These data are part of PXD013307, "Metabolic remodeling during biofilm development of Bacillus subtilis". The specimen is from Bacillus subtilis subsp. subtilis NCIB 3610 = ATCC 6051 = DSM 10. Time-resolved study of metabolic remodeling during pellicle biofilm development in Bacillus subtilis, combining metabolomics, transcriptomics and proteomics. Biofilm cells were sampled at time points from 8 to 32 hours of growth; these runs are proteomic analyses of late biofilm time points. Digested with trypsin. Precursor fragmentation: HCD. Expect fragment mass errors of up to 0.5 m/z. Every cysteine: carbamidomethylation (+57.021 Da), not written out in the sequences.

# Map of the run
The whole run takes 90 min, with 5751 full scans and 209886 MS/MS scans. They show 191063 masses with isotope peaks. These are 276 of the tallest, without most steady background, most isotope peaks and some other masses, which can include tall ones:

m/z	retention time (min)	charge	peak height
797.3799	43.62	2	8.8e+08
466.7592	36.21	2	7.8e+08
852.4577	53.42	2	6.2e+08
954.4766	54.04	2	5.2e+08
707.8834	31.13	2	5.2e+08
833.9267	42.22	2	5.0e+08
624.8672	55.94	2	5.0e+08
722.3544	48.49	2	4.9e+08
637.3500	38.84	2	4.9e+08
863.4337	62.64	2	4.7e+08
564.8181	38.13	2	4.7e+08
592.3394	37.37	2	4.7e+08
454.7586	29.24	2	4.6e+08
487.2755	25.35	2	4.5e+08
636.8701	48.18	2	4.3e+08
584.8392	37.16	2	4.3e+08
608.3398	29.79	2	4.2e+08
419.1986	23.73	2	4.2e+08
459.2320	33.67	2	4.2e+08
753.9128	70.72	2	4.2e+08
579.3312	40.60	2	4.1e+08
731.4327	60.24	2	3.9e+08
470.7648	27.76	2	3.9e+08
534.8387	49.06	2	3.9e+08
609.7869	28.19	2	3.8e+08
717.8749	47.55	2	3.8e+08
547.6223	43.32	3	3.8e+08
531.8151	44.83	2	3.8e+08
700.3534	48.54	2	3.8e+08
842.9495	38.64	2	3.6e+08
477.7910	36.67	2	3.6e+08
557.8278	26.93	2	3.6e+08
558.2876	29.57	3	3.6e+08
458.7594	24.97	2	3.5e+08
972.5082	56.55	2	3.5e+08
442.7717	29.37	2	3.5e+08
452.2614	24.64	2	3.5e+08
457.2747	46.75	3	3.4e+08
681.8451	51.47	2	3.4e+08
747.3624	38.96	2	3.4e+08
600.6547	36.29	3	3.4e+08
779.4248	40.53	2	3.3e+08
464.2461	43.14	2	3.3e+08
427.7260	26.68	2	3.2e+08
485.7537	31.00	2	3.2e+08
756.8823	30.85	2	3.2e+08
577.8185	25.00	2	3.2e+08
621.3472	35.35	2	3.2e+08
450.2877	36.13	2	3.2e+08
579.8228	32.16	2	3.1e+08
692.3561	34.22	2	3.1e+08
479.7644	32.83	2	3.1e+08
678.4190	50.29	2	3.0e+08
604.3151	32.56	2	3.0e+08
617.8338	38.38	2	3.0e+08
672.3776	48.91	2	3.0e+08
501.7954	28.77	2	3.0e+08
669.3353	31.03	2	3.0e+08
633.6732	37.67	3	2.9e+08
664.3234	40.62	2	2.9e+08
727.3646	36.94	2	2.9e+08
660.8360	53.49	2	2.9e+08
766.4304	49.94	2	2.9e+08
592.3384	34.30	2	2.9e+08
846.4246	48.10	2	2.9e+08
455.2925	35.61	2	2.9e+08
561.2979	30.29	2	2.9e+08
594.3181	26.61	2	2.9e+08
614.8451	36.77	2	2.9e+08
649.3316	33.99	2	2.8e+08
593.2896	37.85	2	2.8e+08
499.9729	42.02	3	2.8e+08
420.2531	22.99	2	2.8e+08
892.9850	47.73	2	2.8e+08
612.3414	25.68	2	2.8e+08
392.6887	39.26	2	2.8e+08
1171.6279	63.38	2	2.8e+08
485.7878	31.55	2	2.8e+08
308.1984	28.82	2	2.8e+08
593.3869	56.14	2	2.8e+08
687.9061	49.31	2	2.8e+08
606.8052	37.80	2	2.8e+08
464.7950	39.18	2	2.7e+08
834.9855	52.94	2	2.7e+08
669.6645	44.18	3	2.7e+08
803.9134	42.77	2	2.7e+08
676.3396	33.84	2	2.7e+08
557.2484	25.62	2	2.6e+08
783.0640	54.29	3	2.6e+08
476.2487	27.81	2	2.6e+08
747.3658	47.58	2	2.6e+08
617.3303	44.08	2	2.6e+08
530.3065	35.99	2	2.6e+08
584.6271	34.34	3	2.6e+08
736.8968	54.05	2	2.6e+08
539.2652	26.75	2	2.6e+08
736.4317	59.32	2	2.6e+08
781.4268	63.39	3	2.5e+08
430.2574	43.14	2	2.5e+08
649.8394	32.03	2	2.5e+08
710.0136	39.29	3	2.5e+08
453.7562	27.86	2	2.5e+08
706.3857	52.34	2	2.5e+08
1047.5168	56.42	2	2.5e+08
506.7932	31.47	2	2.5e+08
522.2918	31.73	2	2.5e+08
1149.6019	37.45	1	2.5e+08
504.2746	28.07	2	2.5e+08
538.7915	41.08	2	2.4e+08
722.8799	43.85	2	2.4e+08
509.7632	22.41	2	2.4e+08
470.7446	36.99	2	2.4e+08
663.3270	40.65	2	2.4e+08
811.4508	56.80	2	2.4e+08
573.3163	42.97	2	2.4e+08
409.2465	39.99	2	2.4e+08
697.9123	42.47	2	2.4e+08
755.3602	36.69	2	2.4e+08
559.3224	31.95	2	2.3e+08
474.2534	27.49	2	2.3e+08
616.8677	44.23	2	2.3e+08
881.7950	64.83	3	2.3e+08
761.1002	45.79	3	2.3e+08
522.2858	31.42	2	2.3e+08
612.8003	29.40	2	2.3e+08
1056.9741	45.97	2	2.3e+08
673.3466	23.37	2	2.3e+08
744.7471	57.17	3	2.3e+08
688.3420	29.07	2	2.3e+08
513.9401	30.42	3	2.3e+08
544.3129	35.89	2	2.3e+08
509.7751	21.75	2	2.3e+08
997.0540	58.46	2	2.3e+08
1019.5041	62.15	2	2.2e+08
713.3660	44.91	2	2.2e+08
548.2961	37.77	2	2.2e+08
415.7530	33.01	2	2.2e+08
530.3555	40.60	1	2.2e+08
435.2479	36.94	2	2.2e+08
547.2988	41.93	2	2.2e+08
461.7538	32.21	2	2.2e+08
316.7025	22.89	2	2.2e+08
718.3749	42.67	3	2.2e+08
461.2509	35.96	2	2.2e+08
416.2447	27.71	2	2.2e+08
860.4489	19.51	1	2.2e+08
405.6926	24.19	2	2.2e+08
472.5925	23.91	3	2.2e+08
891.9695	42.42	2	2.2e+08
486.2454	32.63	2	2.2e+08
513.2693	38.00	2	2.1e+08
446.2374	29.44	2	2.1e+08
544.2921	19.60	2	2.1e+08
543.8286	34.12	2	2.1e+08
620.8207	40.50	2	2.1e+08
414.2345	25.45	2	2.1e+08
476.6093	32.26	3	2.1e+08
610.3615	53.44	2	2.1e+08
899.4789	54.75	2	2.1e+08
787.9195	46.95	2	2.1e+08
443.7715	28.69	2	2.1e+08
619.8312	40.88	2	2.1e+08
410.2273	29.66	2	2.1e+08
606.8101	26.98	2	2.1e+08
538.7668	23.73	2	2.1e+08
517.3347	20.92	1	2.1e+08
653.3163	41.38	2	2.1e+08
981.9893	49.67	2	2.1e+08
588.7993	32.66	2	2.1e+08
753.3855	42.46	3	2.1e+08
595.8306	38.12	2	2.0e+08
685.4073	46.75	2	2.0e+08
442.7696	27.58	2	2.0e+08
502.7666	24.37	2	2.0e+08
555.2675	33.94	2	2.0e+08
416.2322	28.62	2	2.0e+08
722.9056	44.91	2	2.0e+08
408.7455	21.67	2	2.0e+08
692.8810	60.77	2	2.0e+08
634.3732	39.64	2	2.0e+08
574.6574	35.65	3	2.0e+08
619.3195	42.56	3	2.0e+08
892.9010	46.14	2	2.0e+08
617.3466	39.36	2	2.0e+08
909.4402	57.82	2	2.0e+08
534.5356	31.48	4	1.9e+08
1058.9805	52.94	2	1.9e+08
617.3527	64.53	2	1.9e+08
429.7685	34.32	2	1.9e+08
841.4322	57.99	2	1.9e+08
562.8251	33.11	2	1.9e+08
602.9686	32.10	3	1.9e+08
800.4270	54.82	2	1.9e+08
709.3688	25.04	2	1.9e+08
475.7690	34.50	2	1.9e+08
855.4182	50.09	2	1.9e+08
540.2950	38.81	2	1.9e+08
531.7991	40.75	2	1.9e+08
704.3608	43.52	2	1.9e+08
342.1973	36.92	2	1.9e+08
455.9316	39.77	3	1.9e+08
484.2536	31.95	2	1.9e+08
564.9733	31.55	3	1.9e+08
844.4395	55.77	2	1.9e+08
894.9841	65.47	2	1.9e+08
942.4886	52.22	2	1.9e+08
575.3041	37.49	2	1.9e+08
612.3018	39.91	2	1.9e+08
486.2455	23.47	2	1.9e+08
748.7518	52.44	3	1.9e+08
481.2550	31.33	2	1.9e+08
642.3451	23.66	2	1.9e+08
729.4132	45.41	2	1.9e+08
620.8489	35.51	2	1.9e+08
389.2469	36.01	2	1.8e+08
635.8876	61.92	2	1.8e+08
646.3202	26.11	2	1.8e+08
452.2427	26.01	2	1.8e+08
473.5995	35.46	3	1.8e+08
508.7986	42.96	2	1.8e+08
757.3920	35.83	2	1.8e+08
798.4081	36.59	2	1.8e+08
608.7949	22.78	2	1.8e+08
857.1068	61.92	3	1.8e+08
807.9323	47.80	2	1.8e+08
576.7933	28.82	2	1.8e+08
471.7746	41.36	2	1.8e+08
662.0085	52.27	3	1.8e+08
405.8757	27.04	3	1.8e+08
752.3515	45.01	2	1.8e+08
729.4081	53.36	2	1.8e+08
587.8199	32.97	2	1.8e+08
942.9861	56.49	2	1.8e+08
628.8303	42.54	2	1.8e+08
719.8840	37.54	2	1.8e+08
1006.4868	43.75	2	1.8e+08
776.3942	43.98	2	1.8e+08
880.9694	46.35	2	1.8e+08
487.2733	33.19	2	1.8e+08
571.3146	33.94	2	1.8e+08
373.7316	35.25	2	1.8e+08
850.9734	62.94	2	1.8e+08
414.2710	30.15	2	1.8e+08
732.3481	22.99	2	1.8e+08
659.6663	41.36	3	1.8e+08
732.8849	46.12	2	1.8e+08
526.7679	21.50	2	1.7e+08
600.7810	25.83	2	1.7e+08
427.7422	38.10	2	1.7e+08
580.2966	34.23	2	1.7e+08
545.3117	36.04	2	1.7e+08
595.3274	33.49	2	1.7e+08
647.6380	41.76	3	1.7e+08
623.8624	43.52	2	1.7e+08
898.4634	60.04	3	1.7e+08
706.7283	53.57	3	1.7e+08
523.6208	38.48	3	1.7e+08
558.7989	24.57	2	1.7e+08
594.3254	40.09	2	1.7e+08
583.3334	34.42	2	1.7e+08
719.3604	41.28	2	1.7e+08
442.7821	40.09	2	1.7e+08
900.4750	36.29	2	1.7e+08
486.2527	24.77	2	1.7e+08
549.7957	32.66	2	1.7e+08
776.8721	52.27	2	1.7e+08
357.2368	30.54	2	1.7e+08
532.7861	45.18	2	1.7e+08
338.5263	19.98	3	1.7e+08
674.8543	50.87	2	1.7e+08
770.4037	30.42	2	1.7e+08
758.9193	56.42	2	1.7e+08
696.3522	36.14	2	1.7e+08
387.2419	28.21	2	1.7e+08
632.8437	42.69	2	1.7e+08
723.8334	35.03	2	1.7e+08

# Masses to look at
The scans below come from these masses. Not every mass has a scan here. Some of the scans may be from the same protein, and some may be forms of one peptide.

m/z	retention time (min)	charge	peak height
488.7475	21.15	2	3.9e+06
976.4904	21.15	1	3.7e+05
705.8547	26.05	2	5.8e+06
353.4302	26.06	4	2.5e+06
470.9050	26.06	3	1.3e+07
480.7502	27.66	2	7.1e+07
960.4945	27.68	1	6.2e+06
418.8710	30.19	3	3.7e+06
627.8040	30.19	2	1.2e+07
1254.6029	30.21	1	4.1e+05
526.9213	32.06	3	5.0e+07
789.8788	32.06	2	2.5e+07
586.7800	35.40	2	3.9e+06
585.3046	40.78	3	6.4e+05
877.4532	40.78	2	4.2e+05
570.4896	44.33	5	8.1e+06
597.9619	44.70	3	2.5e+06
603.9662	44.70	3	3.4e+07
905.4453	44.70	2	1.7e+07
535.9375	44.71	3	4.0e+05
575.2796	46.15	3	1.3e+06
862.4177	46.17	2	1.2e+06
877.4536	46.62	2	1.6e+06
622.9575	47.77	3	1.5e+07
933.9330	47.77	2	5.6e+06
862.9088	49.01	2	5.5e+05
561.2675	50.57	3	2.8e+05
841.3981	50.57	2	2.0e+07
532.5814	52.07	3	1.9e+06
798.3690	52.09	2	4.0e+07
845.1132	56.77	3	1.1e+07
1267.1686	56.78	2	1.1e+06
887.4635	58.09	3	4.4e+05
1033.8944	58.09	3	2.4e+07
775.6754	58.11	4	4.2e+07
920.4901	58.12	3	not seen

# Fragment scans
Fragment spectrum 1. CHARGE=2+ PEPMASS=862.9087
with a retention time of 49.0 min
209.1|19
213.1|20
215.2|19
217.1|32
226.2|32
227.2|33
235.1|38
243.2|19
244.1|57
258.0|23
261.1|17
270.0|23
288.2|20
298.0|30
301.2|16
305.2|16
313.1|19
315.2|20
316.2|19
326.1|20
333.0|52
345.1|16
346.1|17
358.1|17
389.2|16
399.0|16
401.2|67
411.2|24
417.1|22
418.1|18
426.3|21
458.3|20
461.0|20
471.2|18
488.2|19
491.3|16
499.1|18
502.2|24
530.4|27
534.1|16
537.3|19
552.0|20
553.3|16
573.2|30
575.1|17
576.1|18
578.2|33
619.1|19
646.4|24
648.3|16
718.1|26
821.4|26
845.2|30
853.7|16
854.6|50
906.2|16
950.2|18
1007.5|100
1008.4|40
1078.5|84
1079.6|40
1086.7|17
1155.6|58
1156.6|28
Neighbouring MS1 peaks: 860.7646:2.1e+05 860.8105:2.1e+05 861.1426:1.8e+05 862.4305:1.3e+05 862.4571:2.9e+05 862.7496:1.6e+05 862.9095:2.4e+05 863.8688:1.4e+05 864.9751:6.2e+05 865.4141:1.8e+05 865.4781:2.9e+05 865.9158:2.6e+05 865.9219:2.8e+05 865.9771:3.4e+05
Interpreted peaks: 244.1: b2, 270.0: y2-H2O, 288.2: y2, 301.2: b3, 401.2: y3, 411.2: y7(2+), 461.0: b4, 573.2: y5, 821.4: y7, 853.7: p-H2O(2+), 1007.5: y9, 1008.4: y9 isotope, 1078.5: y10, 1079.6: y10 isotope
Call: KN[+0.9840]GCWAGETFGDLLR
Confidence: 85%
Not ruled out: none of these (confidence 15%)
Protein: 2,3-dihydroxybenzoate-AMP ligase (dhbE, P40871)

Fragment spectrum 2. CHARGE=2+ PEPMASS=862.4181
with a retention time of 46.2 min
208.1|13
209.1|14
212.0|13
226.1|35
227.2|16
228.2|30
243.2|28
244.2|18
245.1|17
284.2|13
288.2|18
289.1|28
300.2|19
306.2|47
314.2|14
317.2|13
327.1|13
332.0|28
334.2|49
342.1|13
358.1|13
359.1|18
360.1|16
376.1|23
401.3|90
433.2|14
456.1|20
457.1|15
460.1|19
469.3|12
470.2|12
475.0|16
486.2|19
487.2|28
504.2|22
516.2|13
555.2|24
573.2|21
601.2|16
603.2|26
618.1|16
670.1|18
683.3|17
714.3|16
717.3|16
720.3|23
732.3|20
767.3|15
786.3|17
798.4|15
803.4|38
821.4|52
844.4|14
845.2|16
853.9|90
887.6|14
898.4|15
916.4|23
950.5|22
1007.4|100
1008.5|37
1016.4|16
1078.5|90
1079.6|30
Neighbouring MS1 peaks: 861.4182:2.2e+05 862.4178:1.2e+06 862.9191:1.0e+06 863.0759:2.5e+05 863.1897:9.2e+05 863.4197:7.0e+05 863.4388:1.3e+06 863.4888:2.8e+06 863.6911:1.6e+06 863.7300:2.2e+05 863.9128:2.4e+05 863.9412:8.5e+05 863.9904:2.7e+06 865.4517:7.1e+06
Against scan 1, this peptide measures about 0.98 Da lighter. Shared peaks include scan 1's y2, y3, y5, y7, y9 and y10.
Interpreted peaks: 226.1: b2-NH3, 243.2: b2, 288.2: y2, 300.2: b3, 401.3: y3, 460.1: b4, 504.2: y9(2+), 516.2: y4, 573.2: y5, 717.3: b6, 720.3: y6, 798.4: y14(2+), 821.4: y7, 853.9: p-H2O(2+), 950.5: y8, 1007.4: y9, 1008.5: y9 isotope, 1078.5: y10, 1079.6: y10 isotope
Call: KNGCWAGETFGDLLR
Confidence: 99%
Protein: 2,3-dihydroxybenzoate-AMP ligase (dhbE, P40871)

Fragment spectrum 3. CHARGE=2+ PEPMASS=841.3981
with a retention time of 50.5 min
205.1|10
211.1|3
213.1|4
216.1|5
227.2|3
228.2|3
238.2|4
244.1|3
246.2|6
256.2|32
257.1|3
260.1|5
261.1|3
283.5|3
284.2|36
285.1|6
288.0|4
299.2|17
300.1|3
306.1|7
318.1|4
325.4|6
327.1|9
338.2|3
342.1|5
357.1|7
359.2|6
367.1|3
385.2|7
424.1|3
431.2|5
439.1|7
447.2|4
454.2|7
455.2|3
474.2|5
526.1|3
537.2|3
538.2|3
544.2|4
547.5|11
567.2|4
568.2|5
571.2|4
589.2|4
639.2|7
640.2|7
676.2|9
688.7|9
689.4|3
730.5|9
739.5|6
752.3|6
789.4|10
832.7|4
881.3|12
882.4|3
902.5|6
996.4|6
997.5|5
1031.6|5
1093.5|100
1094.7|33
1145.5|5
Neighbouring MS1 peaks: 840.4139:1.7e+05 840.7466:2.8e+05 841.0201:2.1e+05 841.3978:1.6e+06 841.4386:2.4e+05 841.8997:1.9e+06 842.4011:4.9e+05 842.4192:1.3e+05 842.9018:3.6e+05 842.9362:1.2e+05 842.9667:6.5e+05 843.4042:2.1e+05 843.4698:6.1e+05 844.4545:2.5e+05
Interpreted peaks: 205.1: b2, 288.0: b3-H2O, 306.1: b3, 338.2: y2, 385.2: b4-H2O, 439.1: y3, 547.5: y9(2+), 568.2: y4, 571.2: b5-H2O, 589.2: b5, 639.2: y5, 688.7: y11(2+), 730.5: y12-H2O(2+), 752.3: y6, 881.3: y7, 882.4: y7 isotope, 996.4: y8, 1093.5: y9, 1094.7: y9 isotope
Call: GFTPWPDELAETYR
Confidence: 99%
Protein: 2,3-dihydroxybenzoate-AMP ligase (dhbE, P40871)

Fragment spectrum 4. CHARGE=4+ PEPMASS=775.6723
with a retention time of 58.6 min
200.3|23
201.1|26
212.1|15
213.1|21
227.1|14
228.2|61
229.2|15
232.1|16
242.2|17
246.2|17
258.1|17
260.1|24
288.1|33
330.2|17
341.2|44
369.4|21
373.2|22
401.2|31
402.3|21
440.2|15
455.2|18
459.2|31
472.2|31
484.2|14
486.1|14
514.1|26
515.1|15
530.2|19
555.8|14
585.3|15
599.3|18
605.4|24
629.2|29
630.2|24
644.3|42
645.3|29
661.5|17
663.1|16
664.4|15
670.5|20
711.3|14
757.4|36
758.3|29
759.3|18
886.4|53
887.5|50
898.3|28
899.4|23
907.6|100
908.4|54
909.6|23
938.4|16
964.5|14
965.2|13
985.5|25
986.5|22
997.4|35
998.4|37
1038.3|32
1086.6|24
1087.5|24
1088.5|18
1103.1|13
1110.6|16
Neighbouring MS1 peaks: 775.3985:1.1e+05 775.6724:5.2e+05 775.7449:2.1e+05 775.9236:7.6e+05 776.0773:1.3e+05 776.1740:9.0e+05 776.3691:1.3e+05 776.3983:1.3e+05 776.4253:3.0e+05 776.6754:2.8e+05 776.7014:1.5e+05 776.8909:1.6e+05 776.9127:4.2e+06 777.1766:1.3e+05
Interpreted peaks: 228.2: b2 or y2-H2O, 246.2: y2, 341.2: b3, 440.2: b4, 455.2: y4-NH3 or y8(2+), 472.2: y4, 585.3: y5, 907.6: y16(2+), 964.5: y17(2+)
Call: NIIVAGEAEEFLPLEDLHAEPVKLPEVK
Confidence: 90%
Protein: 2,3-dihydroxybenzoate-AMP ligase (dhbE, P40871)

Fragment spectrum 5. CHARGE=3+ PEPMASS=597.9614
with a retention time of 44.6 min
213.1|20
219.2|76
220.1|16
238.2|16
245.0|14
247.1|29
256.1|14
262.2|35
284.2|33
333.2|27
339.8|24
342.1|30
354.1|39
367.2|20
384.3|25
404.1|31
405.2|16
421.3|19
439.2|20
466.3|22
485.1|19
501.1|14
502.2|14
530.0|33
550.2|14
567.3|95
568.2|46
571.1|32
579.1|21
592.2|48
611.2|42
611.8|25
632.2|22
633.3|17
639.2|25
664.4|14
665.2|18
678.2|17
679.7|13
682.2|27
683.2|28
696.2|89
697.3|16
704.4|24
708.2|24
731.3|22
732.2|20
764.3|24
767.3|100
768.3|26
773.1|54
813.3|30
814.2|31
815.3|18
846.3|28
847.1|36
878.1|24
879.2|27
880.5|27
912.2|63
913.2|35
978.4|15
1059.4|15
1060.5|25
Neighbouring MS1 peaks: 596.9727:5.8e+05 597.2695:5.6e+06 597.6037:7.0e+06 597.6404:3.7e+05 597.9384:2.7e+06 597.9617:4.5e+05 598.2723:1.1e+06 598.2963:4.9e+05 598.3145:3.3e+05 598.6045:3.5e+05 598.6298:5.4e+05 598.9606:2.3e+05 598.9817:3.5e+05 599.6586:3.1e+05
Interpreted peaks: 284.2: y4(2+), 384.3: y6(2+), 466.3: y3, 530.0: y13(3+), 550.2: y4-NH3, 567.3: y4, 568.2: y4 isotope, 571.1: b5, 579.1: y14(3+), 592.2: p-H2O(3+), 611.2: y10(2+), 678.2: y5-H2O, 696.2: y5, 697.3: y5 isotope, 704.4: y11(2+), 767.3: y6, 768.3: y6 isotope, 814.2: b14-H2O(2+), 880.5: y7, 912.2: b8, 913.2: b8 isotope
Call: GFT[-18.0106]PWPDELAETYRK
Confidence: 85%
Not ruled out: none of these (confidence 15%)
Protein: 2,3-dihydroxybenzoate-AMP ligase (dhbE, P40871)

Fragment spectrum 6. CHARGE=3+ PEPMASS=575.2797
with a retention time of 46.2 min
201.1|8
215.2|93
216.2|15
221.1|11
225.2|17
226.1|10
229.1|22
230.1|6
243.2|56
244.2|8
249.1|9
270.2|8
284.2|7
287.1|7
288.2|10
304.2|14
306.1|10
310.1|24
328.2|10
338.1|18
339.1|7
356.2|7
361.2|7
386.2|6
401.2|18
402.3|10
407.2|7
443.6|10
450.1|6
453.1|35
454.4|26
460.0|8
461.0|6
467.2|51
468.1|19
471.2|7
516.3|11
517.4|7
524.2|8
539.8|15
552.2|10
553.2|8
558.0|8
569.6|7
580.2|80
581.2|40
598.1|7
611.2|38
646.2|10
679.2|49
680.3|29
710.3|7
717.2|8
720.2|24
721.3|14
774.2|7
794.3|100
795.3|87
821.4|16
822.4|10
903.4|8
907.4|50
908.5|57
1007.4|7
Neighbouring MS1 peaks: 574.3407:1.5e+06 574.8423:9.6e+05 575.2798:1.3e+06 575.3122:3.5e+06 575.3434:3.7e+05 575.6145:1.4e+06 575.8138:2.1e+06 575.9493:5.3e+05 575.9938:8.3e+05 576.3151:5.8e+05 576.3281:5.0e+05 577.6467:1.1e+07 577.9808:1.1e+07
Same neutral mass as scan 2, at another charge and at about the same time. Recurring here: scan 2's b4, b6, y2, y3, y4, y6, y7 and y9.
Interpreted peaks: 201.1: y3(2+), 215.2: a2, 225.2: b2-H2O, 243.2: b2, 270.2: y2-H2O, 287.1: y5(2+), 288.2: y2, 401.2: y3, 460.0: b4, 516.3: y4, 539.8: y10(2+), 646.2: b5, 717.2: b6, 720.2: y6, 721.3: y6 isotope, 774.2: b7, 821.4: y7, 822.4: y7 isotope, 903.4: b8, 1007.4: y9
Call: KNGCWAGETFGDLLR
Confidence: 99%
Protein: 2,3-dihydroxybenzoate-AMP ligase (dhbE, P40871)

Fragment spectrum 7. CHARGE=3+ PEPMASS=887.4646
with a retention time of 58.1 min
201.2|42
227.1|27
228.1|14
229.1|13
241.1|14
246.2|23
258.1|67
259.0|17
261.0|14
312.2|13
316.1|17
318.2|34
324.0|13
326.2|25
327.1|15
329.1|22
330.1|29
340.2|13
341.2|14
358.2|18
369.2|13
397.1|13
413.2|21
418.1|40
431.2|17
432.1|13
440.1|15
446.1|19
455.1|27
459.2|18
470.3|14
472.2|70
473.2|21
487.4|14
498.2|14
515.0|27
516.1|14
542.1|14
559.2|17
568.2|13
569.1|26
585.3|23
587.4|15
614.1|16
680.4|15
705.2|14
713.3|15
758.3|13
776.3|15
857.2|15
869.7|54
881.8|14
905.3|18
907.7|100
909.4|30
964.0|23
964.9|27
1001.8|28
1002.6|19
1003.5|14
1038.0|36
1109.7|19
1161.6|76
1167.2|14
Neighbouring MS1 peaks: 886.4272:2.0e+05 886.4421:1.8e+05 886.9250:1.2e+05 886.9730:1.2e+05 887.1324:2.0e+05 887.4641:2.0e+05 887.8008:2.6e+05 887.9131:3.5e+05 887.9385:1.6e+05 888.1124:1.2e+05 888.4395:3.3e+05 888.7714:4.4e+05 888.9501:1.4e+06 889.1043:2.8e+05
Against scan 4, this peptide measures about 439.29 Da lighter. The two peak together, so the shorter may have broken off the longer in the ion source. The peaks in common include scan 4's y2, y4, y5 and y16(2+).
Interpreted peaks: 246.2: y2, 258.1: b3, 329.1: b4, 440.1: b5-H2O, 472.2: y4, 473.2: y4 isotope, 559.2: a6, 569.1: b6-H2O, 585.3: y5, 680.4: y12(2+), 713.3: y6, 776.3: b14(2+), 881.8: p-H2O(3+), 907.7: y16(2+), 909.4: y8, 964.0: y17(2+), 1038.0: y18(2+), 1109.7: y10
Call: AGEAEEFLPLEDLHAEPVKLPEVK
Confidence: 99%
Protein: 2,3-dihydroxybenzoate-AMP ligase (dhbE, P40871)

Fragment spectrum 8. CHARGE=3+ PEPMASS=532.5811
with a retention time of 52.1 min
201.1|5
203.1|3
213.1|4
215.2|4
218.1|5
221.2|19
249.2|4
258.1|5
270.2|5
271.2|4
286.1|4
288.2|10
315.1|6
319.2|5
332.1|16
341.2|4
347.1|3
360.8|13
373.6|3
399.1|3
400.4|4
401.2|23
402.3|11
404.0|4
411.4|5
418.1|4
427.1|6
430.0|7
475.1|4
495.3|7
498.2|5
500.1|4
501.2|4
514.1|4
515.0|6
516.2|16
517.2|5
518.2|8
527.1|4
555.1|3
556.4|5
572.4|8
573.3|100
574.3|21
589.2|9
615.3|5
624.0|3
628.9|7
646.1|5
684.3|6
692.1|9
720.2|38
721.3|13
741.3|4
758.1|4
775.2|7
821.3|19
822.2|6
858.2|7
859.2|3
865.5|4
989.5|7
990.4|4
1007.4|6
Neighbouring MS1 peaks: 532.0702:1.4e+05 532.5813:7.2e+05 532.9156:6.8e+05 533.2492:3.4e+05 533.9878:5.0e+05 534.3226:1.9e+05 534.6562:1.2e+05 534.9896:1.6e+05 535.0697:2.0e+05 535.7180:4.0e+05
Compared with scan 6, this peptide measures about 128.10 Da lighter. Shared peaks include that scan's y2, y3, y4, y6, y7 and y9. Shifted by that mass: that scan's b4 to 332.1 (b3 here), b5 to 518.2 (b4 here), b6 to 589.2 (b5 here), b7 to 646.1 (b6 here), b8 to 775.2 (b7 here).
Interpreted peaks: 288.2: y2, 332.1: b3, 360.8: y6(2+), 401.2: y3, 500.1: b4-H2O, 516.2: y4, 517.2: y4 isotope, 518.2: b4, 573.3: y5, 574.3: y5 isotope, 589.2: b5, 646.1: b6, 720.2: y6, 721.3: y6 isotope, 741.3: y13(2+), 775.2: b7, 821.3: y7, 822.2: y7 isotope, 1007.4: y9
Call: NGCWAGETFGDLLR
Confidence: 99%
Protein: 2,3-dihydroxybenzoate-AMP ligase (dhbE, P40871)

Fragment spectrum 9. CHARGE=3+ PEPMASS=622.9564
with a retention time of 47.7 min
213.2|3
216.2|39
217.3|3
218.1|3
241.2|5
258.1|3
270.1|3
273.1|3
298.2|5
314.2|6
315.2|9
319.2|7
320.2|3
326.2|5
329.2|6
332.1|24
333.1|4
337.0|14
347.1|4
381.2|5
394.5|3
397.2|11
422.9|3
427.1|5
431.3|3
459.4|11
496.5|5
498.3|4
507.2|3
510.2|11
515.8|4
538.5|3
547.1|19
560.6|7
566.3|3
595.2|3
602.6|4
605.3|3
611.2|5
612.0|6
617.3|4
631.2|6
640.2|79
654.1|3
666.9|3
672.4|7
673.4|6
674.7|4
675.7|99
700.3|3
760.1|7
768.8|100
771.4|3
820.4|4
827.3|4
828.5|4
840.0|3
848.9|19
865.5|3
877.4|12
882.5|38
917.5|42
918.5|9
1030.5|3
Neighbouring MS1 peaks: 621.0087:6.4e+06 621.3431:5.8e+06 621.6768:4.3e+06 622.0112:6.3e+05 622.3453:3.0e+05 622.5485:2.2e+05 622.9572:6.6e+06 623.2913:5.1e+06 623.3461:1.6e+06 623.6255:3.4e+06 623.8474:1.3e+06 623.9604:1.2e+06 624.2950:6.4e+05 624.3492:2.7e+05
Relative to scan 8, this peptide measures about 271.13 Da heavier. The peaks in common include scan 8's b3. Moved by the same mass, divided by the ion's charge: scan 8's y3 to 672.4 (y5 here), y6(2+) to 496.5 (y8(2+) here).
Interpreted peaks: 315.2: b3-NH3, 332.1: b3, 337.0: y5(2+), 496.5: y8(2+), 547.1: y9(2+), 640.2: y11(2+), 672.4: y5, 675.7: y12(2+), 768.8: y13(2+), 877.4: y15(2+)
Call: NGCWAGETFGDLLRDR
Confidence: 99%
Protein: 2,3-dihydroxybenzoate-AMP ligase (dhbE, P40871)

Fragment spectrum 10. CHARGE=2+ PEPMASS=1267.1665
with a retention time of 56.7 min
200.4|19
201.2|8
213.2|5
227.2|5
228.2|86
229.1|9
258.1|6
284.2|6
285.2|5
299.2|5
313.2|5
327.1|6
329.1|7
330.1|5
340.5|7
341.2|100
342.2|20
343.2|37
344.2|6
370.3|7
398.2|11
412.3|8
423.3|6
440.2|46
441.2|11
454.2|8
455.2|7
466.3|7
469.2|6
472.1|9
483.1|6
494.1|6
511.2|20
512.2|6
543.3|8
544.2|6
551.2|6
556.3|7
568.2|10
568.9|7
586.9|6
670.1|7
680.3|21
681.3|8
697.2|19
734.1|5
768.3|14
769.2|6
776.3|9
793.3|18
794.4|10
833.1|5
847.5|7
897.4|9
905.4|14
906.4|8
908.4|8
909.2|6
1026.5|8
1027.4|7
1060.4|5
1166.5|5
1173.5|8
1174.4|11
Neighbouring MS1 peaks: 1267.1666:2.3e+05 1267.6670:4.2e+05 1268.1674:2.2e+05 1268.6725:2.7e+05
Interpreted peaks: 228.2: b2, 313.2: a3, 341.2: b3, 343.2: y3, 412.3: a4, 423.3: b4-NH3, 440.2: b4, 441.2: b4 isotope, 454.2: y4-H2O, 472.1: y4, 483.1: a5, 494.1: b5-NH3, 511.2: b5, 512.2: b5 isotope, 543.3: y5, 551.2: b6-NH3, 568.2: b6, 680.3: y6 or b7-NH3, 697.2: b7, 768.3: b8, 769.2: b8 isotope, 776.3: y7-NH3, 793.3: y7, 794.4: y7 isotope, 897.4: b9, 908.4: y8, 1026.5: b10, 1173.5: b11
Call: NIIVAGEAEEFLPLEDLHAEPVK
Confidence: 99%
Protein: 2,3-dihydroxybenzoate-AMP ligase (dhbE, P40871)

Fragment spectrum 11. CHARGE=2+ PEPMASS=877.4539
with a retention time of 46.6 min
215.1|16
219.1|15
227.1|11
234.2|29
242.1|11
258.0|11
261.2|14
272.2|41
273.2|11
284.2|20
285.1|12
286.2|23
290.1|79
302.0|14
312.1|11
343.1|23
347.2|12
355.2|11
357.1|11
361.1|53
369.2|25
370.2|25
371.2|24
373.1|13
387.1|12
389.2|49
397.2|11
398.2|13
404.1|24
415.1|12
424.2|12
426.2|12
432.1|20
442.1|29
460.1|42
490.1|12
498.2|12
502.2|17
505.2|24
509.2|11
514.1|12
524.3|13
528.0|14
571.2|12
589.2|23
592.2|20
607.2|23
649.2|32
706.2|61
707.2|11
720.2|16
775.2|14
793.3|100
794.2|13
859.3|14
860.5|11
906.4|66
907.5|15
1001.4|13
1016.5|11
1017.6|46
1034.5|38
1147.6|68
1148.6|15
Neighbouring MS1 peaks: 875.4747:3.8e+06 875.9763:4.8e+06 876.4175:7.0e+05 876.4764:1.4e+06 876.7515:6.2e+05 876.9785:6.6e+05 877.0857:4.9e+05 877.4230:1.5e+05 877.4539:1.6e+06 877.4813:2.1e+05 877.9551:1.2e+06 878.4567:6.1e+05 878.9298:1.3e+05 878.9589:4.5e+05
Interpreted peaks: 234.2: y2, 272.2: b3-H2O, 290.1: b3, 347.2: y3, 361.1: a4, 387.1: y4-NH3, 389.2: b4, 397.2: y9(2+), 404.1: y4, 432.1: a5, 442.1: b5-H2O, 460.1: b5, 505.2: y5, 589.2: b6-H2O, 592.2: y6, 607.2: b6, 649.2: y7, 706.2: y8, 707.2: y8 isotope, 720.2: b7, 793.3: y9, 794.2: y9 isotope, 906.4: y10, 907.5: y10 isotope, 1034.5: y11, 1147.6: y12, 1148.6: y12 isotope
Call: SSDVAFLQLSGGSTGLSK
Confidence: 99%
Protein: 2,3-dihydroxybenzoate-AMP ligase (dhbE, P40871)

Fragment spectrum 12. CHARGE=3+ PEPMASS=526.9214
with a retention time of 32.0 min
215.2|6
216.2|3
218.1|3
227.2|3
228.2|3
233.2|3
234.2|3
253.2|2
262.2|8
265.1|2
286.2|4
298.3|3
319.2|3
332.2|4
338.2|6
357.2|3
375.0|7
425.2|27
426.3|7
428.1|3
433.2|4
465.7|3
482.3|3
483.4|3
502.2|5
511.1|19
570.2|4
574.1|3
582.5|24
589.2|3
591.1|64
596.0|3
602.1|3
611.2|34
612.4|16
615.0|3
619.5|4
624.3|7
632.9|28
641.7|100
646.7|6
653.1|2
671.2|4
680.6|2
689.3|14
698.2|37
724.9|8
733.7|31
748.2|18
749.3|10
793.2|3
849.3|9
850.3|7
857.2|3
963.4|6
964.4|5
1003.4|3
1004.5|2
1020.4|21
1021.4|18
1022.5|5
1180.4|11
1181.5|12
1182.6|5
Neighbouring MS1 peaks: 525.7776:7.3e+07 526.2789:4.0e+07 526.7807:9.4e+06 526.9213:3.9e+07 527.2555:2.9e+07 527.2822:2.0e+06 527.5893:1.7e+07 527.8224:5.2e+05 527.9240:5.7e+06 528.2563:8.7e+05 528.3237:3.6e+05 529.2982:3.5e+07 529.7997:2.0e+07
Interpreted peaks: 298.3: b3, 338.2: y2, 425.2: y3 or y6(2+), 482.3: y7(2+), 511.1: y8(2+), 591.1: y9(2+), 611.2: y4, 612.4: y4 isotope, 641.7: y10(2+), 698.2: y11(2+), 733.7: y12(2+), 748.2: y5, 749.3: y5 isotope, 849.3: y6, 963.4: y7, 1003.4: y8-NH3, 1020.4: y8, 1180.4: y9
Call: IAITCGNTHWSYR
Confidence: 99%
Protein: 2,3-dihydroxybenzoate-AMP ligase (dhbE, P40871)

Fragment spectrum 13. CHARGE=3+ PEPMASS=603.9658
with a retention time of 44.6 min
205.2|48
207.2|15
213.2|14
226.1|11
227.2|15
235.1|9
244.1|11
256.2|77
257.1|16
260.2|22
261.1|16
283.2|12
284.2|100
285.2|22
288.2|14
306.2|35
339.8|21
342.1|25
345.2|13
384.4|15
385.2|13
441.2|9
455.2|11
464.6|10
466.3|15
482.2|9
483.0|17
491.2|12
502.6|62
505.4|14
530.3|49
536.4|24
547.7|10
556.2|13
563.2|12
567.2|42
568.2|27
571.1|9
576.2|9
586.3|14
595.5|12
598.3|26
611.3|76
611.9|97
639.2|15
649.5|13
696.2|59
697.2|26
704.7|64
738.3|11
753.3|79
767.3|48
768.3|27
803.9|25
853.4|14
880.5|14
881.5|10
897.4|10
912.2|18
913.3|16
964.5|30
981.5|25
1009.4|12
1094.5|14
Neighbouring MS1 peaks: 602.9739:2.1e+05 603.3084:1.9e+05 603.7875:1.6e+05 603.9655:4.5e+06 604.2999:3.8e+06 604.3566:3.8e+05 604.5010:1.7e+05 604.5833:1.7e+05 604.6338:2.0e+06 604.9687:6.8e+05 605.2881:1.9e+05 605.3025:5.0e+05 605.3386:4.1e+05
Relative to scan 5, the neutral mass is about 18.01 Da heavier. The peaks in common include that scan's y4, y4(2+), y5, y6, y6(2+), y7, y10(2+) and y11(2+).
Interpreted peaks: 205.2: b2, 284.2: y4(2+), 306.2: b3, 384.4: y6(2+), 441.2: y7(2+), 466.3: y3, 502.6: y12(3+), 505.4: y8(2+), 563.2: y9(2+), 567.2: y4, 571.1: b5-H2O, 598.3: p-H2O(3+), 611.3: y10(2+), 696.2: y5, 697.2: y5 isotope, 704.7: y11(2+), 753.3: y12(2+), 767.3: y6, 768.3: y6 isotope, 880.5: y7, 881.5: y7 isotope, 1009.4: y8
Call: GFTPWPDELAETYRK
Confidence: 99%
Protein: 2,3-dihydroxybenzoate-AMP ligase (dhbE, P40871)

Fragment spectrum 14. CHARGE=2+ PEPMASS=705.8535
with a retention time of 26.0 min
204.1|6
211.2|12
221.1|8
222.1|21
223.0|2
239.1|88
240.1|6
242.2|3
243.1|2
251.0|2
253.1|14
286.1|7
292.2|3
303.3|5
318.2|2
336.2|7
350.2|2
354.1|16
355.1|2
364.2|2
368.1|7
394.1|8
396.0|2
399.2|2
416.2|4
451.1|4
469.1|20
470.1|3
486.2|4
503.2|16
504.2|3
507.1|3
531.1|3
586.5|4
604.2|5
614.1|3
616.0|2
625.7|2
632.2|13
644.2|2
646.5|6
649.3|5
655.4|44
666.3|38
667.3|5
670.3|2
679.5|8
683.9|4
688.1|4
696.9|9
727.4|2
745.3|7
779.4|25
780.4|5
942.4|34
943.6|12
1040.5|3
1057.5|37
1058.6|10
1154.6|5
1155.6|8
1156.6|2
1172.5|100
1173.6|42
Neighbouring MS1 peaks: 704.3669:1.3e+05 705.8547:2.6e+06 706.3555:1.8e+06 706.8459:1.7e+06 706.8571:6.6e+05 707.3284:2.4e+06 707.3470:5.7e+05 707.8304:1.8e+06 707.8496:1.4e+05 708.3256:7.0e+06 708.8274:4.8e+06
Interpreted peaks: 211.2: a2, 221.1: b2-H2O, 239.1: b2, 286.1: y2-NH3, 303.3: y2, 336.2: b3-H2O, 354.1: b3, 355.1: b3 isotope, 399.2: y3-NH3, 416.2: y3, 451.1: b4-H2O, 469.1: b4, 470.1: b4 isotope, 486.2: y4-NH3, 503.2: y4, 504.2: y4 isotope, 614.1: b5-H2O, 632.2: b5, 649.3: y5-NH3, 655.4: y10(2+), 666.3: y5, 667.3: y5 isotope, 696.9: p-H2O(2+), 745.3: b6, 779.4: y6, 780.4: y6 isotope, 942.4: y7, 1040.5: y8-NH3, 1057.5: y8, 1058.6: y8 isotope, 1154.6: y9-H2O, 1155.6: y9-NH3, 1156.6: y9-NH3 isotope, 1172.5: y9, 1173.6: y9 isotope
Call: THDDYIYSLKR
Confidence: 99%
Protein: 2,3-dihydroxybenzoate-AMP ligase (dhbE, P40871)

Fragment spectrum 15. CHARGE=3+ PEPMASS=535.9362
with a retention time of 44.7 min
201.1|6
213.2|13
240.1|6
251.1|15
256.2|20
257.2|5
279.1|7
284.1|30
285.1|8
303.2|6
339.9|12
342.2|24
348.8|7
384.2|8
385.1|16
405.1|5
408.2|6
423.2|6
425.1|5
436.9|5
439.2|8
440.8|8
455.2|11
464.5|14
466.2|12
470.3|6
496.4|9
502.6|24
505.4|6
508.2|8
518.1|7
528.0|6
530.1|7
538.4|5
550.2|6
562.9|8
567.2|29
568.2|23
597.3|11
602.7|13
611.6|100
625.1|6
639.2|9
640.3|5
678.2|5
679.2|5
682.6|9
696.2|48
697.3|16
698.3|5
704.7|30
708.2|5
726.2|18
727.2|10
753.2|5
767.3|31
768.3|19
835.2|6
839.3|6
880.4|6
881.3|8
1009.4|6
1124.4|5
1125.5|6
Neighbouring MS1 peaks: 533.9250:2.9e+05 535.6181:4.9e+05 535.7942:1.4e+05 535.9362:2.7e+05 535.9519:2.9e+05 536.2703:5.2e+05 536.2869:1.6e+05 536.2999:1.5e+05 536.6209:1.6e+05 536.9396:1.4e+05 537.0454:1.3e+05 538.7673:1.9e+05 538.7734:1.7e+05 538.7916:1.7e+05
Relative to scan 13, the neutral mass is about 204.09 Da lighter. The two peak together, so the shorter may have broken off the longer in the ion source. Recurring here: that scan's y6(2+), y7, y7(2+), y8, y8(2+), y9(2+), y10(2+) and y11(2+).
Interpreted peaks: 284.1: y4(2+), 303.2: y2, 348.8: y5(2+), 384.2: y6(2+), 385.1: b3, 440.8: y7(2+), 466.2: y3, 496.4: y8-H2O(2+) or y12-H2O(3+), 505.4: y8(2+), 562.9: y9(2+), 567.2: y4, 597.3: b5, 611.6: y10(2+), 678.2: y5-H2O, 696.2: y5, 697.3: y5 isotope, 704.7: y11(2+), 708.2: b6-H2O, 726.2: b6, 727.2: b6 isotope, 767.3: y6, 768.3: y6 isotope, 839.3: b7, 880.4: y7, 1009.4: y8, 1124.4: y9
Call: TPWPDELAETYRK
Confidence: 99%
Protein: 2,3-dihydroxybenzoate-AMP ligase (dhbE, P40871)

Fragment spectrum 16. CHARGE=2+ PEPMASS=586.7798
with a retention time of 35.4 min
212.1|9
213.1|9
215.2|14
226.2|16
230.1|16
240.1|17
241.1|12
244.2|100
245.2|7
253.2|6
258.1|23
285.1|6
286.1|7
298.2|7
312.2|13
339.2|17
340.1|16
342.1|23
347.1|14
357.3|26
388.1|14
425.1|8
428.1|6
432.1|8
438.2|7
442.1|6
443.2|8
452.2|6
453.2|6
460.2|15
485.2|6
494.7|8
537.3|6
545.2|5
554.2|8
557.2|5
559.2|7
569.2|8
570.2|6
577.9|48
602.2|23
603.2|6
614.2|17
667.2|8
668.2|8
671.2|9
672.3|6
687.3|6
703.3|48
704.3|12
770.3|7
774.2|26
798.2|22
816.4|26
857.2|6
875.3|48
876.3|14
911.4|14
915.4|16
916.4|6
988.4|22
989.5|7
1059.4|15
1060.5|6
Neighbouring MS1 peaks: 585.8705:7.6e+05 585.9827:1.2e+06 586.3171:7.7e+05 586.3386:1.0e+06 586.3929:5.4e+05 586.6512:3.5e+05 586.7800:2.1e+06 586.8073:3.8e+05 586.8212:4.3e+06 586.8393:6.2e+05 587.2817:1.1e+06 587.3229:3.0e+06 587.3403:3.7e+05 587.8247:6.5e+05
Compared with scan 12, this peptide measures about 406.20 Da lighter. The peaks in common include scan 12's b3. Shifted by that mass: that scan's y5 to 342.1 (y2 here), y6 to 443.2 (y3 here), y7 to 557.2 (y4 here), y8 to 614.2 (y5 here), y9 to 774.2 (y6 here).
Interpreted peaks: 298.2: b3, 342.1: y2, 388.1: y6(2+), 425.1: y3-H2O, 438.2: y7(2+), 443.2: y3, 494.7: y8(2+), 557.2: y4, 559.2: b5, 577.9: p-H2O(2+), 614.2: y5, 774.2: y6, 857.2: y7-H2O, 875.3: y7, 876.3: y7 isotope, 988.4: y8, 989.5: y8 isotope, 1059.4: y9, 1060.5: y9 isotope
Call: IAITCGNTHW
Confidence: 99%
Protein: 2,3-dihydroxybenzoate-AMP ligase (dhbE, P40871)

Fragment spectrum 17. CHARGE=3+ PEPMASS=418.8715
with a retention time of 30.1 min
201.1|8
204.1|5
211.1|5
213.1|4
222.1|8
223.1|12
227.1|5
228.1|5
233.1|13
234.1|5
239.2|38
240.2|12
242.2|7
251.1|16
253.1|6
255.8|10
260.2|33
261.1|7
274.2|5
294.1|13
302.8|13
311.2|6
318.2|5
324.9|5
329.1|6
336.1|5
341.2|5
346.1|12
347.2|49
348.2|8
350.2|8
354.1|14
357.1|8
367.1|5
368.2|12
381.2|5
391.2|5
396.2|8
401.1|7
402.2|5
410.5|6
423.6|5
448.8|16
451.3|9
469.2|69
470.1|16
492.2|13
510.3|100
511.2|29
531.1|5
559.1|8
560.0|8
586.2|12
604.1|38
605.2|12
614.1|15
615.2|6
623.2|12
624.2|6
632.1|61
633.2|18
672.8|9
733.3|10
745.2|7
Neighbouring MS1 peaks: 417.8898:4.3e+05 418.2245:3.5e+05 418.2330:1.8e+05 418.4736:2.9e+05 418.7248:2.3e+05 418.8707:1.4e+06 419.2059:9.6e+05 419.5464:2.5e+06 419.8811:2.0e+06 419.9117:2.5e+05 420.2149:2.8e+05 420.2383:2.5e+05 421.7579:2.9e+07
Compared with scan 14, this peptide measures about 156.10 Da lighter. Shared peaks include scan 14's b2, b3, b4, b5 and b6. Moved by the same mass: that scan's y3 to 260.2 (y2 here), y4 to 347.2 (y3 here), y5 to 510.3 (y4 here), y6 to 623.2 (y5 here).
Interpreted peaks: 211.1: a2, 239.2: b2, 242.2: y2-H2O, 255.8: y4(2+), 260.2: y2, 329.1: y3-H2O, 336.1: b3-H2O, 347.2: y3, 354.1: b3, 451.3: y7(2+), 469.2: b4, 470.1: b4 isotope, 510.3: y4, 511.2: y4 isotope, 614.1: b5-H2O, 615.2: b5-H2O isotope, 623.2: y5, 624.2: y5 isotope, 632.1: b5, 633.2: b5 isotope, 745.2: b6
Call: THDDYIYSLK
Confidence: 99%
Protein: 2,3-dihydroxybenzoate-AMP ligase (dhbE, P40871)

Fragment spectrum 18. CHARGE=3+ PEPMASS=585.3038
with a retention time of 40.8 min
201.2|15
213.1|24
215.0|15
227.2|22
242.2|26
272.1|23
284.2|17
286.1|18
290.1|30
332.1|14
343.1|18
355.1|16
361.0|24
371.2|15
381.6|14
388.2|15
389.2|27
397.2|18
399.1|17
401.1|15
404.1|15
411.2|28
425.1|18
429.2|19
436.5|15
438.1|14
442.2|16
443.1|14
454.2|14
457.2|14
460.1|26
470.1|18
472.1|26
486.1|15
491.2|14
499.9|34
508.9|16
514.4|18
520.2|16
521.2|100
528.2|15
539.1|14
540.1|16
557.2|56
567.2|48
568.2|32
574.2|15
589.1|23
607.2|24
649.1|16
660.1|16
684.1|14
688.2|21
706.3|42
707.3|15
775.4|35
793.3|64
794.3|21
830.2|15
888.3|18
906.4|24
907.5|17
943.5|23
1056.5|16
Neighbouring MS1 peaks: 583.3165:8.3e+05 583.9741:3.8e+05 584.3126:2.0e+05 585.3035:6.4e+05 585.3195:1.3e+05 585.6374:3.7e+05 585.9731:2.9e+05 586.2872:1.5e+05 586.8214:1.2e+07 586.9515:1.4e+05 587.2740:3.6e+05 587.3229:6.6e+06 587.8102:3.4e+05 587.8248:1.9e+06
Same neutral mass as scan 11, at another charge, but 6 min earlier. Recurring here: that scan's b4, b5, b6, y4, y8, y9, y9(2+) and y10.
Interpreted peaks: 290.1: b3, 389.2: b4, 397.2: y9(2+), 404.1: y4, 454.2: y10(2+), 460.1: b5, 574.2: y12(2+) or y6-H2O, 607.2: b6, 706.3: y8, 707.3: y8 isotope, 793.3: y9, 794.3: y9 isotope, 906.4: y10, 907.5: y10 isotope
Call: SSDVAFLQLSGGSTGLSK
Confidence: 99%
Protein: 2,3-dihydroxybenzoate-AMP ligase (dhbE, P40871)

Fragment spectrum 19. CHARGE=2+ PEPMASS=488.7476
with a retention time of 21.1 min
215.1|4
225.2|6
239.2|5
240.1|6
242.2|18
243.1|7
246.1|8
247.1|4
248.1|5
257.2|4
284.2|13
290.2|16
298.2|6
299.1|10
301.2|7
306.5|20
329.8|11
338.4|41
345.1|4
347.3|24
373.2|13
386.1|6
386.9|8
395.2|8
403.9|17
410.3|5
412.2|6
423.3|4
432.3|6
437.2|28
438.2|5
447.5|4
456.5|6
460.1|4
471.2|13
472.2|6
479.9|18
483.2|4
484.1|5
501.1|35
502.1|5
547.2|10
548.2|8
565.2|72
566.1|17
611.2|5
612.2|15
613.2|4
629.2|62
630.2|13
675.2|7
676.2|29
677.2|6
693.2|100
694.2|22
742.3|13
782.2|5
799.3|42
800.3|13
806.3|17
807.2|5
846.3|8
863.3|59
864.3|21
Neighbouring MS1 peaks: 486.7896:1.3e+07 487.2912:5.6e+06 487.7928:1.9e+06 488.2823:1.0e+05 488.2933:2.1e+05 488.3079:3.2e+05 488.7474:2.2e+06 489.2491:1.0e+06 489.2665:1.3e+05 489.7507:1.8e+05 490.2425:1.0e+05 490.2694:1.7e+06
Interpreted peaks: 284.2: b3, 290.2: y2, 347.3: y5(2+), 403.9: y6(2+), 412.2: b4, 437.2: y3, 438.2: y3 isotope, 479.9: p-H2O(2+), 547.2: y4-H2O, 565.2: y4, 566.1: y4 isotope, 675.2: y5-H2O, 676.2: y5-NH3, 677.2: y5-NH3 isotope, 693.2: y5, 694.2: y5 isotope, 806.3: y6, 807.2: y6 isotope, 846.3: y7-NH3, 863.3: y7, 864.3: y7 isotope
Call: LGIQQM[+15.9949]DR
Confidence: 99%
Protein: 2,3-dihydroxybenzoate-AMP ligase (dhbE, P40871)

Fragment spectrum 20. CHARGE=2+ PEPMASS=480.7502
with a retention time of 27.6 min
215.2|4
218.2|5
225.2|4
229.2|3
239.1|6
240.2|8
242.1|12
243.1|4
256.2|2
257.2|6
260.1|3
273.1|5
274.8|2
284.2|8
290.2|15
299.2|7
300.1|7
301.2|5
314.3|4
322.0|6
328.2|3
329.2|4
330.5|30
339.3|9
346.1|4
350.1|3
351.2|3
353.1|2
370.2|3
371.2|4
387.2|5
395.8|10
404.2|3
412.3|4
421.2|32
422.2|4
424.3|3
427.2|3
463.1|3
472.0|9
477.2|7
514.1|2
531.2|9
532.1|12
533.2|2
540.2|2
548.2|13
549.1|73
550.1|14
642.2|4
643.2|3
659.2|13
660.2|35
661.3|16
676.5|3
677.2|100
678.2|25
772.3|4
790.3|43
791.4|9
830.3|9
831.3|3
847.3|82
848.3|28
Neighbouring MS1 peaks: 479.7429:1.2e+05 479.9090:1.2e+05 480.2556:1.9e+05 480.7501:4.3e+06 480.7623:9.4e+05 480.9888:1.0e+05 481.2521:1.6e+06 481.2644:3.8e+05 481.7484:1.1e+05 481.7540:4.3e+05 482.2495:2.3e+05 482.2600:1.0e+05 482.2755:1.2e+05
Against scan 19, the neutral mass is about 15.99 Da lighter. Shared peaks include scan 19's b3, b4 and y2. Moved by the same mass, divided by the ion's charge: scan 19's y3 to 421.2, y4 to 549.1, y5 to 677.2, y5(2+) to 339.3, y6 to 790.3.
Interpreted peaks: 256.2: a3, 273.1: y2-NH3, 284.2: b3, 290.2: y2, 339.3: y5(2+), 395.8: y6(2+), 412.3: b4, 421.2: y3, 422.2: y3 isotope, 472.0: p-H2O(2+), 531.2: y4-H2O, 532.1: y4-NH3, 533.2: y4-NH3 isotope, 540.2: b5, 549.1: y4, 550.1: y4 isotope, 659.2: y5-H2O, 660.2: y5-NH3, 661.3: y5-NH3 isotope, 677.2: y5, 678.2: y5 isotope, 772.3: y6-H2O, 790.3: y6, 791.4: y6 isotope, 830.3: y7-NH3, 831.3: y7-NH3 isotope, 847.3: y7, 848.3: y7 isotope
Call: LGIQQMDR
Confidence: 99%
Protein: 2,3-dihydroxybenzoate-AMP ligase (dhbE, P40871)

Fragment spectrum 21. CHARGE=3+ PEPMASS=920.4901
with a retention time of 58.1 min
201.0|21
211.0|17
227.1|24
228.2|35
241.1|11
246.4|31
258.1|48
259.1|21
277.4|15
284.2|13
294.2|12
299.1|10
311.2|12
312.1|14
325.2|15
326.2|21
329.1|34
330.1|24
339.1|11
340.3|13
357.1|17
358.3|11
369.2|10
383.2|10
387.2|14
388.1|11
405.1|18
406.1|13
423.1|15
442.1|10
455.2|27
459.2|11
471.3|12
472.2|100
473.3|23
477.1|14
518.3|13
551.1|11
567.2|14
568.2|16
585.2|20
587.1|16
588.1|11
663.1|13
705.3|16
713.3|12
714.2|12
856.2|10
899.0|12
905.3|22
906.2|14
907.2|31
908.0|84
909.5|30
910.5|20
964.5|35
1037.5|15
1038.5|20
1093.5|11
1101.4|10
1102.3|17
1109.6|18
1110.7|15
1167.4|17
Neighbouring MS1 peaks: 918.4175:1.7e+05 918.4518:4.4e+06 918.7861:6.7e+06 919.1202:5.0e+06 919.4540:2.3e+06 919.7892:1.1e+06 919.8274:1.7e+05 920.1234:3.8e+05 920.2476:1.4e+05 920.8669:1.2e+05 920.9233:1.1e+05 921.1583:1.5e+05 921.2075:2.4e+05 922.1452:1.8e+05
Relative to scan 7, the neutral mass is about 99.08 Da heavier. Shared peaks include that scan's y2, y4, y5, y6, y8, y10, y16(2+) and y18(2+).
Interpreted peaks: 228.2: b3 or y2-H2O, 246.4: y2, 329.1: a4, 339.1: b4-H2O, 455.2: y4-NH3 or y8(2+), 472.2: y4, 473.3: y4 isotope, 585.2: y5, 713.3: y6, 908.0: y16(2+), 909.5: y8, 910.5: y8 isotope, 964.5: y17(2+), 1037.5: y18(2+), 1038.5: y9, 1102.3: y19(2+), 1109.6: y10, 1110.7: y10 isotope
Call: VAGEAEEFLPLEDLHAEPVKLPEVK
Confidence: 99%
Protein: 2,3-dihydroxybenzoate-AMP ligase (dhbE, P40871)

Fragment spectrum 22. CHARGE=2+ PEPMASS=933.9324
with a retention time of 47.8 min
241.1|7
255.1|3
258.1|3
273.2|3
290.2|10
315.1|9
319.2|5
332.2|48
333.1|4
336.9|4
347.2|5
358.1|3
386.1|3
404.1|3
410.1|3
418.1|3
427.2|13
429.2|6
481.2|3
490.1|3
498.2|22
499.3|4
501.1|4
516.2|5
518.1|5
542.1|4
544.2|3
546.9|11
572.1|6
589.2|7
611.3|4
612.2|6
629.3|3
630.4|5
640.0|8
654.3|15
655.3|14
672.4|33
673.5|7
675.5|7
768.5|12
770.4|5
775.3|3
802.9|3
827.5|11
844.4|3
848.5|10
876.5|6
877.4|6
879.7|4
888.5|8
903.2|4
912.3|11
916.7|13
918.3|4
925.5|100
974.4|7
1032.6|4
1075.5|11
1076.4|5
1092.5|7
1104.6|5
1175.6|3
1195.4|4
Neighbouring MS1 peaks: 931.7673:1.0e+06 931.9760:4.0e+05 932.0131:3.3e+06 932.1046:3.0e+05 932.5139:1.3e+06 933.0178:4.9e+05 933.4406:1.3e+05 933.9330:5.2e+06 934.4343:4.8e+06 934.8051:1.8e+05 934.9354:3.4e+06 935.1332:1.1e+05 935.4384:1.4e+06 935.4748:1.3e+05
The same neutral mass as scan 9, in a different charge state and at about the same time. Shared peaks include that scan's b3, y5, y9(2+), y11(2+) and y13(2+).
Interpreted peaks: 273.2: y2-NH3, 290.2: y2, 315.1: b3-NH3, 332.2: b3, 429.2: y3-NH3, 490.1: a4, 501.1: b4-NH3, 518.1: b4, 546.9: y9(2+), 572.1: b5-NH3, 589.2: b5, 611.3: y10(2+), 629.3: b6-NH3, 640.0: y11(2+), 654.3: y5-H2O, 672.4: y5, 673.5: y5 isotope, 768.5: y13(2+), 770.4: y6-NH3, 775.3: b7, 827.5: y7-NH3, 844.4: y7, 848.5: y14(2+), 974.4: y8-NH3, 1075.5: y9-NH3, 1076.4: y9-NH3 isotope, 1092.5: y9, 1195.4: b11
Call: NGCWAGETFGDLLRDR
Confidence: 99%
Protein: 2,3-dihydroxybenzoate-AMP ligase (dhbE, P40871)

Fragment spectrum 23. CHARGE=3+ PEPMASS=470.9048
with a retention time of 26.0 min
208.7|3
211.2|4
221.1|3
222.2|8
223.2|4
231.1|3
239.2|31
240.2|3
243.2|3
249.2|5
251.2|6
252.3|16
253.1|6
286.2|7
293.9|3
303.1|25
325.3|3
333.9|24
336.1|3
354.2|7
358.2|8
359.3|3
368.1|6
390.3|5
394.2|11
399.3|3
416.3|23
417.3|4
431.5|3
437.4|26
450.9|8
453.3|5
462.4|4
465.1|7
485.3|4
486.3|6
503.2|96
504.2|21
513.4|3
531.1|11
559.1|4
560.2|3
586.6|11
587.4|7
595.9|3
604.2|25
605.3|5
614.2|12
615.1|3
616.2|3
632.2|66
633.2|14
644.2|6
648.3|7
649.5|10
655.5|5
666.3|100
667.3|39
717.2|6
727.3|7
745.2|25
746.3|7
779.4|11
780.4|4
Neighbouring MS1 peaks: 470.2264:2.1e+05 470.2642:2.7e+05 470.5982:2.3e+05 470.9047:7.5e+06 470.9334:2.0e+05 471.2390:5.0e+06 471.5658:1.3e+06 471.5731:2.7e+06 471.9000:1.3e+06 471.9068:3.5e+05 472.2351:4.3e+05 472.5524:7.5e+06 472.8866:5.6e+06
The same neutral mass as scan 14, at another charge and at about the same time. Shared peaks include scan 14's b3, b5, b6, y2, y3, y4, y5 and y6.
Interpreted peaks: 221.1: b2-H2O, 239.2: b2, 252.3: y4(2+), 303.1: y2, 333.9: y5(2+), 354.2: b3, 390.3: y6(2+), 416.3: y3, 417.3: y3 isotope, 437.4: y10(3+), 485.3: y4-H2O, 486.3: y4-NH3, 503.2: y4, 504.2: y4 isotope, 586.6: y9(2+), 614.2: b5-H2O, 615.1: b5-H2O isotope, 632.2: b5, 633.2: b5 isotope, 666.3: y5, 667.3: y5 isotope, 727.3: b6-H2O, 745.2: b6, 746.3: b6 isotope, 779.4: y6, 780.4: y6 isotope
Call: THDDYIYSLKR
Confidence: 99%
Protein: 2,3-dihydroxybenzoate-AMP ligase (dhbE, P40871)

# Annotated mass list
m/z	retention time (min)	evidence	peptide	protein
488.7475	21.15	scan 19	LGIQQM[+15.9949]DR	dhbE
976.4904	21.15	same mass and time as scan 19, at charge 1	LGIQQM[+15.9949]DR	dhbE
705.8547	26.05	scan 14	THDDYIYSLKR	dhbE
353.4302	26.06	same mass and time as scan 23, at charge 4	THDDYIYSLKR	dhbE
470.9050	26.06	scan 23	THDDYIYSLKR	dhbE
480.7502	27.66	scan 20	LGIQQMDR	dhbE
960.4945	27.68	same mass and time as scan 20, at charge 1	LGIQQMDR	dhbE
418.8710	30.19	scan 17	THDDYIYSLK	dhbE
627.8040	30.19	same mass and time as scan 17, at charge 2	THDDYIYSLK	dhbE
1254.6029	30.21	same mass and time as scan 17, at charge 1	THDDYIYSLK	dhbE
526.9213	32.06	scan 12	IAITCGNTHWSYR	dhbE
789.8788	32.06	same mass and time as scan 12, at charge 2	IAITCGNTHWSYR	dhbE
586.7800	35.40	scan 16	IAITCGNTHW	dhbE
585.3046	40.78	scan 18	SSDVAFLQLSGGSTGLSK	dhbE
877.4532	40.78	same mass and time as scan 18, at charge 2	SSDVAFLQLSGGSTGLSK	dhbE
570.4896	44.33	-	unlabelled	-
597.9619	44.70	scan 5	GFT[-18.0106]PWPDELAETYRK	dhbE
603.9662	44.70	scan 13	GFTPWPDELAETYRK	dhbE
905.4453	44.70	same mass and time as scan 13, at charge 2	GFTPWPDELAETYRK	dhbE
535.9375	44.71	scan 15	TPWPDELAETYRK	dhbE
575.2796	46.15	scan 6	KNGCWAGETFGDLLR	dhbE
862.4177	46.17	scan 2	KNGCWAGETFGDLLR	dhbE
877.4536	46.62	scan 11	SSDVAFLQLSGGSTGLSK	dhbE
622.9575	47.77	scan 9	NGCWAGETFGDLLRDR	dhbE
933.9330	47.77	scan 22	NGCWAGETFGDLLRDR	dhbE
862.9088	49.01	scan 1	KN[+0.9840]GCWAGETFGDLLR	dhbE
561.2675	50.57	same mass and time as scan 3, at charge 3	GFTPWPDELAETYR	dhbE
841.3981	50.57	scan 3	GFTPWPDELAETYR	dhbE
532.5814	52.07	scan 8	NGCWAGETFGDLLR	dhbE
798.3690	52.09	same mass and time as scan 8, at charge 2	NGCWAGETFGDLLR	dhbE
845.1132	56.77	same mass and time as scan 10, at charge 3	NIIVAGEAEEFLPLEDLHAEPVK	dhbE
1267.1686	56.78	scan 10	NIIVAGEAEEFLPLEDLHAEPVK	dhbE
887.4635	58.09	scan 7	AGEAEEFLPLEDLHAEPVKLPEVK	dhbE
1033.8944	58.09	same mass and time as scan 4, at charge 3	NIIVAGEAEEFLPLEDLHAEPVKLPEVK	dhbE
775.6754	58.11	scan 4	NIIVAGEAEEFLPLEDLHAEPVKLPEVK	dhbE
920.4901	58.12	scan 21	VAGEAEEFLPLEDLHAEPVKLPEVK	dhbE

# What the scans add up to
- Scans 1, 2, 3, 4, 5, 6, 7, 8, 9, 10, 11, 12, 13, 14, 15, 16, 17, 18, 19, 20, 21, 22 and 23: 16 peptides of 2,3-dihydroxybenzoate-AMP ligase (dhbE, P40871). These scans cover residues 4-34, 42-54, 70-77, 153-198 and 203-213 of its 539 residues.